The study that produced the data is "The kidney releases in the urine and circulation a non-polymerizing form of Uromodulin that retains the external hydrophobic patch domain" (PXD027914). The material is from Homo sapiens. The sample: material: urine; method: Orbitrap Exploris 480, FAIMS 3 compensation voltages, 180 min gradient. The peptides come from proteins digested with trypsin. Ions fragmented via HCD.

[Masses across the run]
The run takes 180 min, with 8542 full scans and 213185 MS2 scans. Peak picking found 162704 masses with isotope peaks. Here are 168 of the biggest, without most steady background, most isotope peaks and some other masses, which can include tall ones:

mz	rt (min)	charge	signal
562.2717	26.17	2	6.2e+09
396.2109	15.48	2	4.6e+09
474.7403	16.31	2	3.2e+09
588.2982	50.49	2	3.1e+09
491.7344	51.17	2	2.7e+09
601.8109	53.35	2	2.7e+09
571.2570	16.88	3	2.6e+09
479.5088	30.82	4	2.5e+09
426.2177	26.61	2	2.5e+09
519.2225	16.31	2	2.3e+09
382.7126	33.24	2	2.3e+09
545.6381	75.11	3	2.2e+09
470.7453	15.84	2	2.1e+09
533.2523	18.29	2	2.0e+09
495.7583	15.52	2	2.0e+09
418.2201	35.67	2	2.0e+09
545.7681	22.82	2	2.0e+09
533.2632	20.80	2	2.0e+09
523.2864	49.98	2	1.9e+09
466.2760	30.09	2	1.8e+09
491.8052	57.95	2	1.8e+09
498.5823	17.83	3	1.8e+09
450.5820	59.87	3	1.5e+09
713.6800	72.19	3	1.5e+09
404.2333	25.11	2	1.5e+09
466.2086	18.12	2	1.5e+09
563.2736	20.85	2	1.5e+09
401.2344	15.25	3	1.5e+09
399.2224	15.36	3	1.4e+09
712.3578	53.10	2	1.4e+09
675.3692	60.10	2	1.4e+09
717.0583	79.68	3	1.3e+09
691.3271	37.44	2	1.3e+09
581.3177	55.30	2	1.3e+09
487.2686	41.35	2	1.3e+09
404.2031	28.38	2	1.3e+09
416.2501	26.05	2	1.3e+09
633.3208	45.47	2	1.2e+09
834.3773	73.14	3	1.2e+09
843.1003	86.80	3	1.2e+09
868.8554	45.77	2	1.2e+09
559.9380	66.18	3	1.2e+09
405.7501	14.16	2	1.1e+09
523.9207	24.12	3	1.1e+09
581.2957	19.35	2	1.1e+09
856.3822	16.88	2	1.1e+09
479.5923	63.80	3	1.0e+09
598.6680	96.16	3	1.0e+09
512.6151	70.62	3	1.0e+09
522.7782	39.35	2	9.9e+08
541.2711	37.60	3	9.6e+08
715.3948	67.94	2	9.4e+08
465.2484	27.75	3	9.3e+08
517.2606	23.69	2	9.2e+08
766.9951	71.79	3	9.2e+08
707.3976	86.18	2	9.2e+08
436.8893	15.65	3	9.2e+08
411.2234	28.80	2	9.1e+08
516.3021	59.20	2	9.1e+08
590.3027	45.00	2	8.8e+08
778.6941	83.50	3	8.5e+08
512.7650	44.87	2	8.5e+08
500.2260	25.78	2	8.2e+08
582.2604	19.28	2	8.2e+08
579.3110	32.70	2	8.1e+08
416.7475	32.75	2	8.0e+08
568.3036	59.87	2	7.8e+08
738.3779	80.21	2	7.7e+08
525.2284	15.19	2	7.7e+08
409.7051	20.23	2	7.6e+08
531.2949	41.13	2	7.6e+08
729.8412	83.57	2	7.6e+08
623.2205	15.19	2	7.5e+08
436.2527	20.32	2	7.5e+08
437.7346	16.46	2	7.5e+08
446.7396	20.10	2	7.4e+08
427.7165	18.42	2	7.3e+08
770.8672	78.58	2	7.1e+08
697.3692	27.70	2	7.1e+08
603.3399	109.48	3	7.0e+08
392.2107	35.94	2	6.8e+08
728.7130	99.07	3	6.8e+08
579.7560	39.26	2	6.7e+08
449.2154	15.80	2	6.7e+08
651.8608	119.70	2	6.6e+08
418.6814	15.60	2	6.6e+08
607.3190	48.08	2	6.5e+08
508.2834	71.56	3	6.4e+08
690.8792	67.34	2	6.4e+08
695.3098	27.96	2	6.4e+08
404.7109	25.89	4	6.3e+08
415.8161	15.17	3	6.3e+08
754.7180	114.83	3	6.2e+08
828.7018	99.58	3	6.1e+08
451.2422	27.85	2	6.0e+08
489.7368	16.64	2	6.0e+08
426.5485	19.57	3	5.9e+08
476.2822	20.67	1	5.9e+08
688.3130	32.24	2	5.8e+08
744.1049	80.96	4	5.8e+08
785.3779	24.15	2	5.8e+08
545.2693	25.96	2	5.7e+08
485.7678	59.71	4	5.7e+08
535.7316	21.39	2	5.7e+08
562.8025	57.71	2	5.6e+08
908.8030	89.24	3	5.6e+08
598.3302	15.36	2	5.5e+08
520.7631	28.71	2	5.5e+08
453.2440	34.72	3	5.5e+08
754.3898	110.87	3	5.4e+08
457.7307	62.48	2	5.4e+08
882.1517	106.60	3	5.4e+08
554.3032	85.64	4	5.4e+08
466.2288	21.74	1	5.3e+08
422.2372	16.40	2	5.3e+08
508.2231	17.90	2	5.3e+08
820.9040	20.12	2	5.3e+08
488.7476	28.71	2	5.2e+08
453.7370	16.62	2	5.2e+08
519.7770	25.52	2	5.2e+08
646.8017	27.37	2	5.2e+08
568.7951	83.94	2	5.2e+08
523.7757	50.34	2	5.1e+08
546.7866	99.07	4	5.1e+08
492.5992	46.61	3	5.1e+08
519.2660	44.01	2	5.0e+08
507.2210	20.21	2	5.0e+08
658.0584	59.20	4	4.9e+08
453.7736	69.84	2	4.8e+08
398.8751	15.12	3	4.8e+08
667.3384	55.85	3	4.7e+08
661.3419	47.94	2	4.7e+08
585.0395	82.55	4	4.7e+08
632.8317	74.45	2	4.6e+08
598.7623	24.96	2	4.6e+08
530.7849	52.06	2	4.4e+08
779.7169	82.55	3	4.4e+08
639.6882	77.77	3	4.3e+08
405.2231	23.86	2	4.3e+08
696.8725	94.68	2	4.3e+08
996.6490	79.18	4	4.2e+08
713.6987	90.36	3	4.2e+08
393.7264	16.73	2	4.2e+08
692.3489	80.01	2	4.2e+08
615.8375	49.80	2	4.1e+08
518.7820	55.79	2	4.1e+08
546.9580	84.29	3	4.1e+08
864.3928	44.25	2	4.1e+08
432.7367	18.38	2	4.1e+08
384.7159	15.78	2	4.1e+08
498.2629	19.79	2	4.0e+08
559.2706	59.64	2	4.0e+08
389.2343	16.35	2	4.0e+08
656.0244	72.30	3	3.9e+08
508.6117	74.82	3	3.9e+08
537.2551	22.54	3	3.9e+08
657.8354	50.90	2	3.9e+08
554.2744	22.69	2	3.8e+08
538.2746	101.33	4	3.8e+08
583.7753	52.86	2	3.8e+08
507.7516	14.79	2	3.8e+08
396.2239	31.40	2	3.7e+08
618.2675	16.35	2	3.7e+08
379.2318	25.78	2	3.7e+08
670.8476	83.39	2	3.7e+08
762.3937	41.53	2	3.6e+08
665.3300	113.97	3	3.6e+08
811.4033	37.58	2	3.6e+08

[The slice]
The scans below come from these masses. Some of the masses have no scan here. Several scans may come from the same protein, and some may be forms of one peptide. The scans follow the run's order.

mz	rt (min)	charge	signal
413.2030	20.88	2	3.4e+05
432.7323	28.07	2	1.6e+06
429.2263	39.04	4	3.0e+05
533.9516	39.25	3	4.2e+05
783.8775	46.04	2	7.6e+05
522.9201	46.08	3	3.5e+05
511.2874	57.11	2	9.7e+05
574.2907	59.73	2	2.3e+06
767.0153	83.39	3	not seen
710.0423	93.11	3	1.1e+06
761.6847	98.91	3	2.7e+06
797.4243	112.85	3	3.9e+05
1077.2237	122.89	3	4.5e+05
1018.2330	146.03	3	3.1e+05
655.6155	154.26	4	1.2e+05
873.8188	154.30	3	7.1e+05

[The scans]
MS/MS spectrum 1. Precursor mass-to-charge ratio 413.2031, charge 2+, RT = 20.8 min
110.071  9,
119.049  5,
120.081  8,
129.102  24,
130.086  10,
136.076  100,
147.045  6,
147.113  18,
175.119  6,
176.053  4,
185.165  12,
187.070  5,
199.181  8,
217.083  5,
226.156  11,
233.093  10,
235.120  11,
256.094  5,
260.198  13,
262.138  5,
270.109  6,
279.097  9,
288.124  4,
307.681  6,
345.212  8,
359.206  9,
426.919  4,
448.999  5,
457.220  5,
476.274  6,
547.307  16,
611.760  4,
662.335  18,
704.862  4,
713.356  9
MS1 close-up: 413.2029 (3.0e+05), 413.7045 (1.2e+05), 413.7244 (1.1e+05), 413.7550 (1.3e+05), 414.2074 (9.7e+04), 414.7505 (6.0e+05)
What each peak is: 147.113 y(1), 260.198 y(2), 476.274 y(4), 547.307 y(5), 662.335 y(6), 279.097 b(2), 129.102 y(1)-H2O, 130.086 y(1)-NH3, 187.070 int DA, 217.083 int SE, 136.076 immonium Y
Best hit: YDASELK
Confidence: 0.99
Other contenders: none in contention

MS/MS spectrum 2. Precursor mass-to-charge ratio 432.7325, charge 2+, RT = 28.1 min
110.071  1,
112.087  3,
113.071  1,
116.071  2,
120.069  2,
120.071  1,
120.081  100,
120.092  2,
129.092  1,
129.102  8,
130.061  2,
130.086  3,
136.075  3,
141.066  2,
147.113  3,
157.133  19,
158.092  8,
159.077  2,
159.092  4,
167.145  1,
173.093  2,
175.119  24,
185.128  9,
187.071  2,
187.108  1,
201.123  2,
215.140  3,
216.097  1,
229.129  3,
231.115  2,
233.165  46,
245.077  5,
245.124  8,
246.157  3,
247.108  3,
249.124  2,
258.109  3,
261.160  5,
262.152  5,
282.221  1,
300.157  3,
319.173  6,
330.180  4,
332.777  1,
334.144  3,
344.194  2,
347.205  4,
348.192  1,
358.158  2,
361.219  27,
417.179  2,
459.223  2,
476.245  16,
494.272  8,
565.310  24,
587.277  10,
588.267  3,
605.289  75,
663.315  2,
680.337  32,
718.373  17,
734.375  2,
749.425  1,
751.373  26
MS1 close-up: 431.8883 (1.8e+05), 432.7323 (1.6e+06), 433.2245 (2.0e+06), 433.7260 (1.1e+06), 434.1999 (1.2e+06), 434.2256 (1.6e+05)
What each peak is: 175.119 y(1), 246.157 y(2), 347.205 y(3), 494.272 y(4), 565.310 y(5), 680.337 y(6), 751.373 y(7), 185.128 b(2), 300.157 b(3), 158.092 y(1)-NH3, 229.129 y(2)-NH3, 330.180 y(3)-NH3, 663.315 y(6)-NH3, 157.133 a(2), 159.077 int AD-CO, 173.093 int TA, 187.071 int AD, 231.115 int FT-H2O, 249.124 int FT, 258.109 int ADA, 112.087 immonium R-NH3, 120.081 immonium F
Best hit: IADAFTAR
Confidence: 0.99
Other contenders: none in contention

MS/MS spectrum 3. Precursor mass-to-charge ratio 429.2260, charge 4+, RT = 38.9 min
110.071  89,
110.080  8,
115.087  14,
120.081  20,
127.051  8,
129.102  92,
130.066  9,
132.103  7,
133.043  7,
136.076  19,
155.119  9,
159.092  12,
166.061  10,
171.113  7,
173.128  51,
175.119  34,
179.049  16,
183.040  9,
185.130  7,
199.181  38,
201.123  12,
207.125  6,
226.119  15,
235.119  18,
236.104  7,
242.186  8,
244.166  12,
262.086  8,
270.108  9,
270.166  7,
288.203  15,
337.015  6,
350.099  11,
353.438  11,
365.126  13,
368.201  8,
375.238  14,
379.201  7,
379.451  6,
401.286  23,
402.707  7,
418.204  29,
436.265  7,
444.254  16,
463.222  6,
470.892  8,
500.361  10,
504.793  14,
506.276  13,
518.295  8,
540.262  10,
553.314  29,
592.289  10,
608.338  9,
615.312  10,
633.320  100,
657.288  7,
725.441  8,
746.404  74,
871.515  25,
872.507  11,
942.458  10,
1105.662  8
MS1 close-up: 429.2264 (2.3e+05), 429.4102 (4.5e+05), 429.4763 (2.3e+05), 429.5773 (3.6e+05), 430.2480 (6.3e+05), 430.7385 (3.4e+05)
What each peak is: 175.119 y(1), 288.203 y(2), 401.286 y(3), 500.361 y(4), 871.515 y(7), 436.265 y(7)++, 504.793 y(8)++, 553.314 y(9)++, 444.254 y(11)+++, 608.338 y(10)-H2O++, 270.108 int PGD, 110.071 immonium H, 120.081 immonium F
Best hit: NPGDPQPHFSHVILR
Confidence: 0.99
Other contenders: none in contention

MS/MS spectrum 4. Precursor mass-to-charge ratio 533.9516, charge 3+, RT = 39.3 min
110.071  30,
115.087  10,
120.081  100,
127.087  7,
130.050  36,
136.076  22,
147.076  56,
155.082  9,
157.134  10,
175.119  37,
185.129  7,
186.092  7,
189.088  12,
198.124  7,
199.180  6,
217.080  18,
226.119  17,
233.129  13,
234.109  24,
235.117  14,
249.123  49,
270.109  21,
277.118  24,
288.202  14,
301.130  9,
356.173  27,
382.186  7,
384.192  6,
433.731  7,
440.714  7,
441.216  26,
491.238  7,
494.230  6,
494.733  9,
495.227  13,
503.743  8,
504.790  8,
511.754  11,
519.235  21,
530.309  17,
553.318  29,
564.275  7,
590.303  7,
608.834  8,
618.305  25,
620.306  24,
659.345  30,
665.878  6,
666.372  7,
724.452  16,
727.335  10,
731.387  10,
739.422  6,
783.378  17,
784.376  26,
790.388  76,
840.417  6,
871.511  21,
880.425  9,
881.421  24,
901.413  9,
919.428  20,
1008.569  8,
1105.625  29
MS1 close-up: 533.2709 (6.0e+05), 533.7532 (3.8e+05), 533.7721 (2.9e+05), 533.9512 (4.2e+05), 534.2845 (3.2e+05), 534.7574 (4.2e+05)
Compared with scan 3, this peptide measures about 114.04 Da lighter. The peaks in common include scan 3's y(1), y(2), y(7), y(8)++ and y(9)++.
What each peak is: 175.119 y(1), 288.202 y(2), 724.452 y(6), 871.511 y(7), 1008.569 y(8), 504.790 y(8)++, 1105.625 y(9), 553.318 y(9)++, 665.878 y(11)++, 155.082 b(2), 270.109 b(3), 495.227 b(5), 608.834 y(10)-NH3++, 127.087 a(2), 382.186 int PHF, 110.071 immonium H, 120.081 immonium F
Best hit: PGDPQPHFSHVILR
Confidence: 0.99
Other contenders: none in contention

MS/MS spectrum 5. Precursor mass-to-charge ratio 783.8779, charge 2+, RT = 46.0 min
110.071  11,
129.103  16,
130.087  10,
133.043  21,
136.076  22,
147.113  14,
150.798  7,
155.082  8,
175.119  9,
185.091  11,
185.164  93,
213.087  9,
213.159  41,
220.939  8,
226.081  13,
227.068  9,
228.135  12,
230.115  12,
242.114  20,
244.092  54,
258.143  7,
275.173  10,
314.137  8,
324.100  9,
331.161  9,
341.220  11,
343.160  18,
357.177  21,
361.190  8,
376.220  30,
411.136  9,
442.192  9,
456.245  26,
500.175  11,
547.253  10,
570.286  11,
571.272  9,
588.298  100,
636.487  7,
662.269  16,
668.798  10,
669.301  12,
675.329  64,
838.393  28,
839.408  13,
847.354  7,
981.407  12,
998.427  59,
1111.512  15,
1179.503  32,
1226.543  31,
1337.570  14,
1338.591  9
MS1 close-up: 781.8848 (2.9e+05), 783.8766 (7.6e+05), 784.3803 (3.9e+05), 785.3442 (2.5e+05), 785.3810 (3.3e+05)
What each peak is: 147.113 y(1), 275.173 y(2), 376.220 y(3), 588.298 y(5), 675.329 y(6), 838.393 y(7), 998.427 y(8), 1111.512 y(9), 1226.543 y(10), 213.159 b(2), 341.220 b(3), 456.245 b(4), 129.103 y(1)-H2O, 130.087 y(1)-NH3, 258.143 y(2)-NH3, 570.286 y(5)-H2O, 571.272 y(5)-NH3, 981.407 y(8)-NH3, 547.253 y(9)-H2O++, 1337.570 y(11)-NH3, 668.798 y(11)-H2O++, 185.164 a(2), 185.091 int SP, 213.087 int PD, 228.135 int VQ, 230.115 int TQ, 244.092 int QD, 314.137 int PDT, 324.100 int C[Carbamidomethyl]Y, 343.160 int VQD, 357.177 int QDI, 411.136 int C[Carbamidomethyl]YS, 442.192 int PDTQ, 133.043 immonium C(cam), 136.076 immonium Y, 669.301 y(11)-H2O++ isotope
Best hit: LVQDIC[Carbamidomethyl]YSPDTQK
Confidence: 0.99
Other contenders: none in contention

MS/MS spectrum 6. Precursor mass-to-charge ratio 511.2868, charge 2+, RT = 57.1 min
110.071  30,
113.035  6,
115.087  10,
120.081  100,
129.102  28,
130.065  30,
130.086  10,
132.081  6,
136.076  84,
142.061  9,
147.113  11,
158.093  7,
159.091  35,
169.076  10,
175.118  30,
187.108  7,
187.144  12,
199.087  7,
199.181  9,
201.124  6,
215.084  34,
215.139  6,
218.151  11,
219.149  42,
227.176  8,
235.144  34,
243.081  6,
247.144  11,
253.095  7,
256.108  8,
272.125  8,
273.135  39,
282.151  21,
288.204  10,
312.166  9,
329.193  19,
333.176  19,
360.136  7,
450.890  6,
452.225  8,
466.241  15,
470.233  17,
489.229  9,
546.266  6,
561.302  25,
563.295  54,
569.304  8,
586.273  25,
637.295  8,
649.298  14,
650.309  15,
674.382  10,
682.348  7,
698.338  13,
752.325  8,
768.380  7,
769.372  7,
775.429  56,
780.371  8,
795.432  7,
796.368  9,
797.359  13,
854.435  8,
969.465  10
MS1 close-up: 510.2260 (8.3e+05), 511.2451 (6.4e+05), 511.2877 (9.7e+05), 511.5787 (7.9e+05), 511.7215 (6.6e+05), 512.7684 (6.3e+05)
What each peak is: 175.118 y(1), 288.204 y(2), 561.302 y(5), 674.382 y(6), 775.429 y(7), 247.144 b(2), 158.093 y(1)-NH3, 219.149 a(2), 120.081 immonium F
Best hit: FVTLSGELR
Confidence: 0.99
Other contenders: none in contention

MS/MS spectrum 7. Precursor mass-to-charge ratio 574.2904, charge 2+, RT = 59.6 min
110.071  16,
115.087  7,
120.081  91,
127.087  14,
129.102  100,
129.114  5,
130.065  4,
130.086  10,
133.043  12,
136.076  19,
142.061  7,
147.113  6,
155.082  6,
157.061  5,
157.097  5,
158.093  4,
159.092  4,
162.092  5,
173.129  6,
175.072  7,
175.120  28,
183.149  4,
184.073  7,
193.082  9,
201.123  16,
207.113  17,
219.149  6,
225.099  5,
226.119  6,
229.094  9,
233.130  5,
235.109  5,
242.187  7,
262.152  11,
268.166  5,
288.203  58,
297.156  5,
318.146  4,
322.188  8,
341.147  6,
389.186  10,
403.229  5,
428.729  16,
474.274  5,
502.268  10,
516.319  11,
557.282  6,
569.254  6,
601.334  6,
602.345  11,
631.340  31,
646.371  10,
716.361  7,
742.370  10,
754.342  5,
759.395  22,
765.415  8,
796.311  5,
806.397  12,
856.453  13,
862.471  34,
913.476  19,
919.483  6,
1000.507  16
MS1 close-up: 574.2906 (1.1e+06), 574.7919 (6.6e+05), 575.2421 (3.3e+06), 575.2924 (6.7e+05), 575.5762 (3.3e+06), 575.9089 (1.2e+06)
What each peak is: 175.120 y(1), 288.203 y(2), 403.229 y(3), 516.319 y(4), 631.340 y(5), 759.395 y(6), 856.453 y(7), 428.729 y(7)++, 913.476 y(8), 1000.507 y(9), 235.109 b(2), 389.186 b(4), 158.093 y(1)-NH3, 742.370 y(6)-NH3, 207.113 a(2), 127.087 int GP-CO, 155.082 int GP, 226.119 int PQ, 341.147 int PQD, 569.254 int PQDLD, 120.081 immonium F, 129.114 immonium R
Best hit: FSGPQDLDLR
Confidence: 0.99
Other contenders: none in contention

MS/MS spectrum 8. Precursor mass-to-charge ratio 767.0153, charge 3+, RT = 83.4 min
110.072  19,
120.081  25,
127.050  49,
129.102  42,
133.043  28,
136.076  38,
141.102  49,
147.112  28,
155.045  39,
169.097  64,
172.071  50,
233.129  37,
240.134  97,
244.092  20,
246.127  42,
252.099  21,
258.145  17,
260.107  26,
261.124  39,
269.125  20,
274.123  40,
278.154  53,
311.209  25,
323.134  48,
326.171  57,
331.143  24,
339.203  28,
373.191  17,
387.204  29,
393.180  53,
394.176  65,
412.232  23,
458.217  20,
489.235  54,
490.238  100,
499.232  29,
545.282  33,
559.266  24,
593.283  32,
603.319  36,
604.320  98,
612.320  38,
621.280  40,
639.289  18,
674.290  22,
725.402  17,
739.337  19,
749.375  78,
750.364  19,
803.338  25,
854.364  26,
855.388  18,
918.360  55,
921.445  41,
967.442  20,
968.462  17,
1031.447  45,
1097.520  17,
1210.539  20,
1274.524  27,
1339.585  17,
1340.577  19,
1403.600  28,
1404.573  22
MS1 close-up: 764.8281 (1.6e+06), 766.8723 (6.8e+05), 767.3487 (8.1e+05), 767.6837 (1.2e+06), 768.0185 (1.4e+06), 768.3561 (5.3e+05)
What each peak is: 147.112 y(1), 412.232 y(3), 559.266 y(4), 674.290 y(5), 803.338 y(6), 918.360 y(7), 1031.447 y(8), 1274.524 y(10), 172.071 b(2), 269.125 b(3), 129.102 y(1)-H2O, 258.145 y(2)-NH3, 739.337 y(6)-CH4SO, 854.364 y(7)-CH4SO, 967.442 y(8)-CH4SO, 1210.539 y(10)-CH4SO, 155.045 b(2)-NH3, 252.099 b(3)-NH3, 323.134 b(4)-NH3, 394.176 b(5)-NH3, 240.134 int PAA, 331.143 int AVC[Carbamidomethyl], 339.203 int PAAV, 373.191 int VC[Carbamidomethyl]L, 387.204 int C[Carbamidomethyl]LL, 499.232 int PAAVC[Carbamidomethyl], 612.320 int PAAVC[Carbamidomethyl]L, 110.072 immonium H, 133.043 immonium C(cam)
Best hit: GNPAAVC[Carbamidomethyl]LLENELDEDM[Oxidation]HQK
Confidence: 0.99
Other contenders: none in contention

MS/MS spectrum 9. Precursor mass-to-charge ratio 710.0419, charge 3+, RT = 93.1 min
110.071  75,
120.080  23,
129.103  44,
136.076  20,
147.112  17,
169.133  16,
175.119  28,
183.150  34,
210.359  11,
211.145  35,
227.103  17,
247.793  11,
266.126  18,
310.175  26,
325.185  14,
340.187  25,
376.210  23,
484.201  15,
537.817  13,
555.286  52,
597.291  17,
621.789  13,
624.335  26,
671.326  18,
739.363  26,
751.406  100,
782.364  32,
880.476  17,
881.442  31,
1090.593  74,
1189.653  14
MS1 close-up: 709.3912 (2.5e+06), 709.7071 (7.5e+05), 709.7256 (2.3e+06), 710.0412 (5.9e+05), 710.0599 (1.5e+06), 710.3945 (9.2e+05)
What each peak is: 175.119 y(1), 555.286 y(5), 751.406 y(7), 376.210 y(7)++, 1090.593 y(10), 1189.653 y(11), 129.103 a(2), 325.185 int QVP, 340.187 int PLE, 484.201 int PEGAE
Best hit: GVPEGAELGQVPLEPVGPPER isolated at M+1
Confidence: 0.90
Other contenders: none in contention

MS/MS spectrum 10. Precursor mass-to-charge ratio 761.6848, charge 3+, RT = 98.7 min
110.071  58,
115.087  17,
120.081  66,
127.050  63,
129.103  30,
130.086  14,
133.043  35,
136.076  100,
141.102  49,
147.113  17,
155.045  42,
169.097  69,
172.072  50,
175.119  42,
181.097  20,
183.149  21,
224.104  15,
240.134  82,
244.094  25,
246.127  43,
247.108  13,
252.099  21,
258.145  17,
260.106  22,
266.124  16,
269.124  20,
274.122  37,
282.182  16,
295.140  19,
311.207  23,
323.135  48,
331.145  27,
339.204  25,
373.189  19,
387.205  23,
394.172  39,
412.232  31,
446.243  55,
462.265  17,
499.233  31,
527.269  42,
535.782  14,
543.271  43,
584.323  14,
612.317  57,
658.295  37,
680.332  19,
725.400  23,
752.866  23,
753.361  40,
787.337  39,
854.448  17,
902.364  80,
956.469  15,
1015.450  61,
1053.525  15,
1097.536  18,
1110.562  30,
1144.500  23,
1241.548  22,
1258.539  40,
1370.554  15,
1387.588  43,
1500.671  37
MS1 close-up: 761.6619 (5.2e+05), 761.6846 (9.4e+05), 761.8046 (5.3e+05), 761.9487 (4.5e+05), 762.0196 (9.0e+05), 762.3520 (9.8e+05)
Against scan 8, this peptide measures about 15.99 Da lighter. The peaks in common include scan 8's b(2), b(3), y(1) and y(3). Moved by the same mass: scan 8's y(4) to 543.271, y(5) to 658.295, y(6) to 787.337, y(7) to 902.364, y(8) to 1015.450.
What each peak is: 147.113 y(1), 412.232 y(3), 543.271 y(4), 658.295 y(5), 787.337 y(6), 394.172 y(6)++, 902.364 y(7), 1015.450 y(8), 1144.500 y(9), 1258.539 y(10), 1387.588 y(11), 1500.671 y(12), 172.072 b(2), 269.124 b(3), 129.103 y(1)-H2O, 130.086 y(1)-NH3, 258.145 y(2)-NH3, 499.233 y(8)-H2O++, 1370.554 y(11)-NH3, 155.045 b(2)-NH3, 252.099 b(3)-NH3, 323.135 b(4)-NH3, 240.134 int PAA, 331.145 int AVC[Carbamidomethyl], 339.204 int PAAV, 373.189 int VC[Carbamidomethyl]L, 387.205 int C[Carbamidomethyl]LL, 612.317 int PAAVC[Carbamidomethyl]L, 110.071 immonium H, 133.043 immonium C(cam)
Best hit: GNPAAVC[Carbamidomethyl]LLENELDEDMHQK
Confidence: 0.99
Other contenders: none in contention

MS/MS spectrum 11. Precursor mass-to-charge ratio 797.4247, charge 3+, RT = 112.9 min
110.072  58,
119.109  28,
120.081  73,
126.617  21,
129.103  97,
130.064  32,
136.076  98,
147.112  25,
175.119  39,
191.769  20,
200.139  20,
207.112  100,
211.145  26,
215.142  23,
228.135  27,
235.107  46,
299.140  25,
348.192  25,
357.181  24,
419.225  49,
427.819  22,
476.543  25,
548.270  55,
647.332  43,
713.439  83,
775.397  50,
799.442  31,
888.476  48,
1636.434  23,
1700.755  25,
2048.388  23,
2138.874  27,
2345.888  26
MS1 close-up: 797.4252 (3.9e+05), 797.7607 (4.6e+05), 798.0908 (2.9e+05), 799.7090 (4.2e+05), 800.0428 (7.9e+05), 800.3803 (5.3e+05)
What each peak is: 147.112 y(1), 419.225 y(4), 548.270 y(5), 647.332 y(6), 775.397 y(7), 888.476 y(8), 235.107 b(2), 348.192 b(3), 129.103 y(1)-H2O, 799.442 b(14)-H2O++, 207.112 a(2), 200.139 int NL-CO, 228.135 int NL, 120.081 immonium F
Best hit: SFLENLKVNTENLLQVENTGK
Confidence: 0.90
Other contenders: none in contention

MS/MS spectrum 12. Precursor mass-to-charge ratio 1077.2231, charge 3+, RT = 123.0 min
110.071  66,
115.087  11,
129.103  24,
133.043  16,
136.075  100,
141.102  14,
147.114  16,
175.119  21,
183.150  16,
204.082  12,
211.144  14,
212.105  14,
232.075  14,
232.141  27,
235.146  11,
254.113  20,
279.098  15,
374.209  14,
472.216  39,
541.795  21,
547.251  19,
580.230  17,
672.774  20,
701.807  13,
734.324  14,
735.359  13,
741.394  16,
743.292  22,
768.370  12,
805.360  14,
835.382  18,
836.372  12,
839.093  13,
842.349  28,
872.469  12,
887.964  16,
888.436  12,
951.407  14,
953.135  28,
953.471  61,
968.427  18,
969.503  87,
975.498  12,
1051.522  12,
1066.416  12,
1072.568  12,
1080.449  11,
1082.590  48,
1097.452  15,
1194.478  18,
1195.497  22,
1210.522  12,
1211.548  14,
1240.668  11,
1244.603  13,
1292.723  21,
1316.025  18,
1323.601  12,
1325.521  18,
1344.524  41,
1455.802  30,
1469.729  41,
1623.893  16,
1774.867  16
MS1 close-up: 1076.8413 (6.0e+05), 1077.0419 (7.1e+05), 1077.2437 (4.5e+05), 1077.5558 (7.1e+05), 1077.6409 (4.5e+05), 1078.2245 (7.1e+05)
What each peak is: 147.114 y(1), 1244.603 y(10), 1469.729 y(12), 735.359 y(12)++, 1774.867 y(15), 472.216 b(4), 741.394 b(7), 969.503 b(9), 1082.590 b(10), 541.795 b(10)++, 1292.723 b(12), 1455.802 b(13), 1623.893 b(15), 129.103 y(1)-H2O, 872.469 b(16)-NH3++, 374.209 int PLY, 110.071 immonium H, 136.075 immonium Y
Best hit: RAEDGIVLDLPLYPAHPQDFHEVEDLIK
Confidence: 0.90
Other contenders: none in contention

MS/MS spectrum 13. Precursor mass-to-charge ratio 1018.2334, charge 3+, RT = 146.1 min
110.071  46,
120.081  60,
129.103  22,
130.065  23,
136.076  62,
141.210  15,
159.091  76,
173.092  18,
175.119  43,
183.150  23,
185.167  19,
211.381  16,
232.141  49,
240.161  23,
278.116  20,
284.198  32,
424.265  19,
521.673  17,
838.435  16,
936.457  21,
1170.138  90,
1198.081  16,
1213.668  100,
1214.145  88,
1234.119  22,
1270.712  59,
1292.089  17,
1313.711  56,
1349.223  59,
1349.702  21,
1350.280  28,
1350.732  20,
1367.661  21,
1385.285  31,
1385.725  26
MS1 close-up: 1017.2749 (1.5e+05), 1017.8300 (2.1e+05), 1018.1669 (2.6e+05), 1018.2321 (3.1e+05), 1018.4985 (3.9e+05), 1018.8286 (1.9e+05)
What each peak is: 175.119 y(1), 232.141 y(2), 1170.138 y(22)++, 1213.668 y(23)++, 1313.711 y(25)++, 1349.223 y(26)++, 284.198 b(3), 120.081 immonium F
Best hit: GLLAASLSPTLLSTPRPFSLELIGQDAAGR isolated at M+1
Confidence: 0.60
Other contenders: something else, 0.40

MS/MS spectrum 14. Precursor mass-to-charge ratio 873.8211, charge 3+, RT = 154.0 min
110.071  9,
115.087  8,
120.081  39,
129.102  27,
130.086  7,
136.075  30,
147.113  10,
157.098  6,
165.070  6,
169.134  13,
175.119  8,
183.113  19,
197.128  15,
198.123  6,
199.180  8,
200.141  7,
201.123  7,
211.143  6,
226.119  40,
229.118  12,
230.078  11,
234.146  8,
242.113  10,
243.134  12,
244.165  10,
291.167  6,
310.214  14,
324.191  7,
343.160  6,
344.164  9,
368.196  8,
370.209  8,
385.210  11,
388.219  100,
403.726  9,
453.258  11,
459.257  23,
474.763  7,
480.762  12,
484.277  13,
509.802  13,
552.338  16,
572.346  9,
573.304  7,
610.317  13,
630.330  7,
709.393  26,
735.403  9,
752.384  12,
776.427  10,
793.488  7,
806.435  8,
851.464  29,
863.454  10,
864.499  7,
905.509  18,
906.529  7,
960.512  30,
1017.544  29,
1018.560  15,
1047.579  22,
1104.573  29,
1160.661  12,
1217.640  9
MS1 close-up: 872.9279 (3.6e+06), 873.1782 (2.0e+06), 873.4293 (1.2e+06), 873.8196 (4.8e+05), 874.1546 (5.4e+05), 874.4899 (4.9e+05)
What each peak is: 147.113 y(1), 234.146 y(2), 291.167 y(3), 388.219 y(4), 459.257 y(5), 572.346 y(6), 776.427 y(8), 863.454 y(9), 960.512 y(10), 480.762 y(10)++, 1017.544 y(11), 1104.573 y(12), 1217.640 y(13), 368.196 b(4), 752.384 b(8), 851.464 b(9), 1047.579 b(11), 1160.661 b(12), 129.102 y(1)-H2O, 130.086 y(1)-NH3, 370.209 y(4)-H2O, 115.087 a(2), 169.134 int VP-CO, 183.113 int TV-H2O, 197.128 int VP, 198.123 int PQ-CO, 201.123 int TV, 226.119 int PQ, 242.113 int SGP, 243.134 int LE, 310.214 int PVL, 385.210 int PSTV, 484.277 int PSTVV, 552.338 int PVLLE, 573.304 int PSGFLA, 610.317 int PQPSTV, 120.081 immonium F
Best hit: AAPQPSTVVPVLLELSGPSGFLAPGSK
Confidence: 0.99
Other contenders: none in contention

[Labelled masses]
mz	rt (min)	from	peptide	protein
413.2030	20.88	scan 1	YDASELK	ANXA2 (or a close relative)
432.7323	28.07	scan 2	IADAFTAR	PBLD
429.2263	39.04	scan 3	NPGDPQPHFSHVILR	VWA7
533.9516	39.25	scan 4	PGDPQPHFSHVILR	VWA7
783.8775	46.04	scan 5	LVQDIC[Carbamidomethyl]YSPDTQK	PBLD
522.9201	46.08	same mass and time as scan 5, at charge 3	LVQDIC[Carbamidomethyl]YSPDTQK	PBLD
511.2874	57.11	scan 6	FVTLSGELR	PBLD
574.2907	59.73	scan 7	FSGPQDLDLR	VWA7
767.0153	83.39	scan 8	GNPAAVC[Carbamidomethyl]LLENELDEDM[Oxidation]HQK	PBLD
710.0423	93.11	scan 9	GVPEGAELGQVPLEPVGPPER isolated at M+1	VWA7
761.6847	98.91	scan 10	GNPAAVC[Carbamidomethyl]LLENELDEDMHQK	PBLD
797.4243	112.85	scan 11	SFLENLKVNTENLLQVENTGK	PBLD
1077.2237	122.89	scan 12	RAEDGIVLDLPLYPAHPQDFHEVEDLIK	PBLD
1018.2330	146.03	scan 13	GLLAASLSPTLLSTPRPFSLELIGQDAAGR isolated at M+1 (uncertain)	VWA7, if the peptide is right
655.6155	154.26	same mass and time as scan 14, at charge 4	AAPQPSTVVPVLLELSGPSGFLAPGSK	VWA7
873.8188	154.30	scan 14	AAPQPSTVVPVLLELSGPSGFLAPGSK	VWA7

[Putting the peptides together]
- Scans 2, 5, 6, 8, 10, 11 and 12: 6 peptides of Phenazine biosynthesis-like domain-containing protein (PBLD, P30039). These scans cover residues 7-14, 18-37, 103-111, 114-141, 148-160 and 172-192 of its 288 residues.
- Scans 3, 4, 7, 9 and 14: 5 peptides of von Willebrand factor A domain-containing protein 7 (VWA7, Q9Y334). These scans cover residues 645-680, 715-741 and 751-760 of its 891 residues. Scan 13 may belong here too.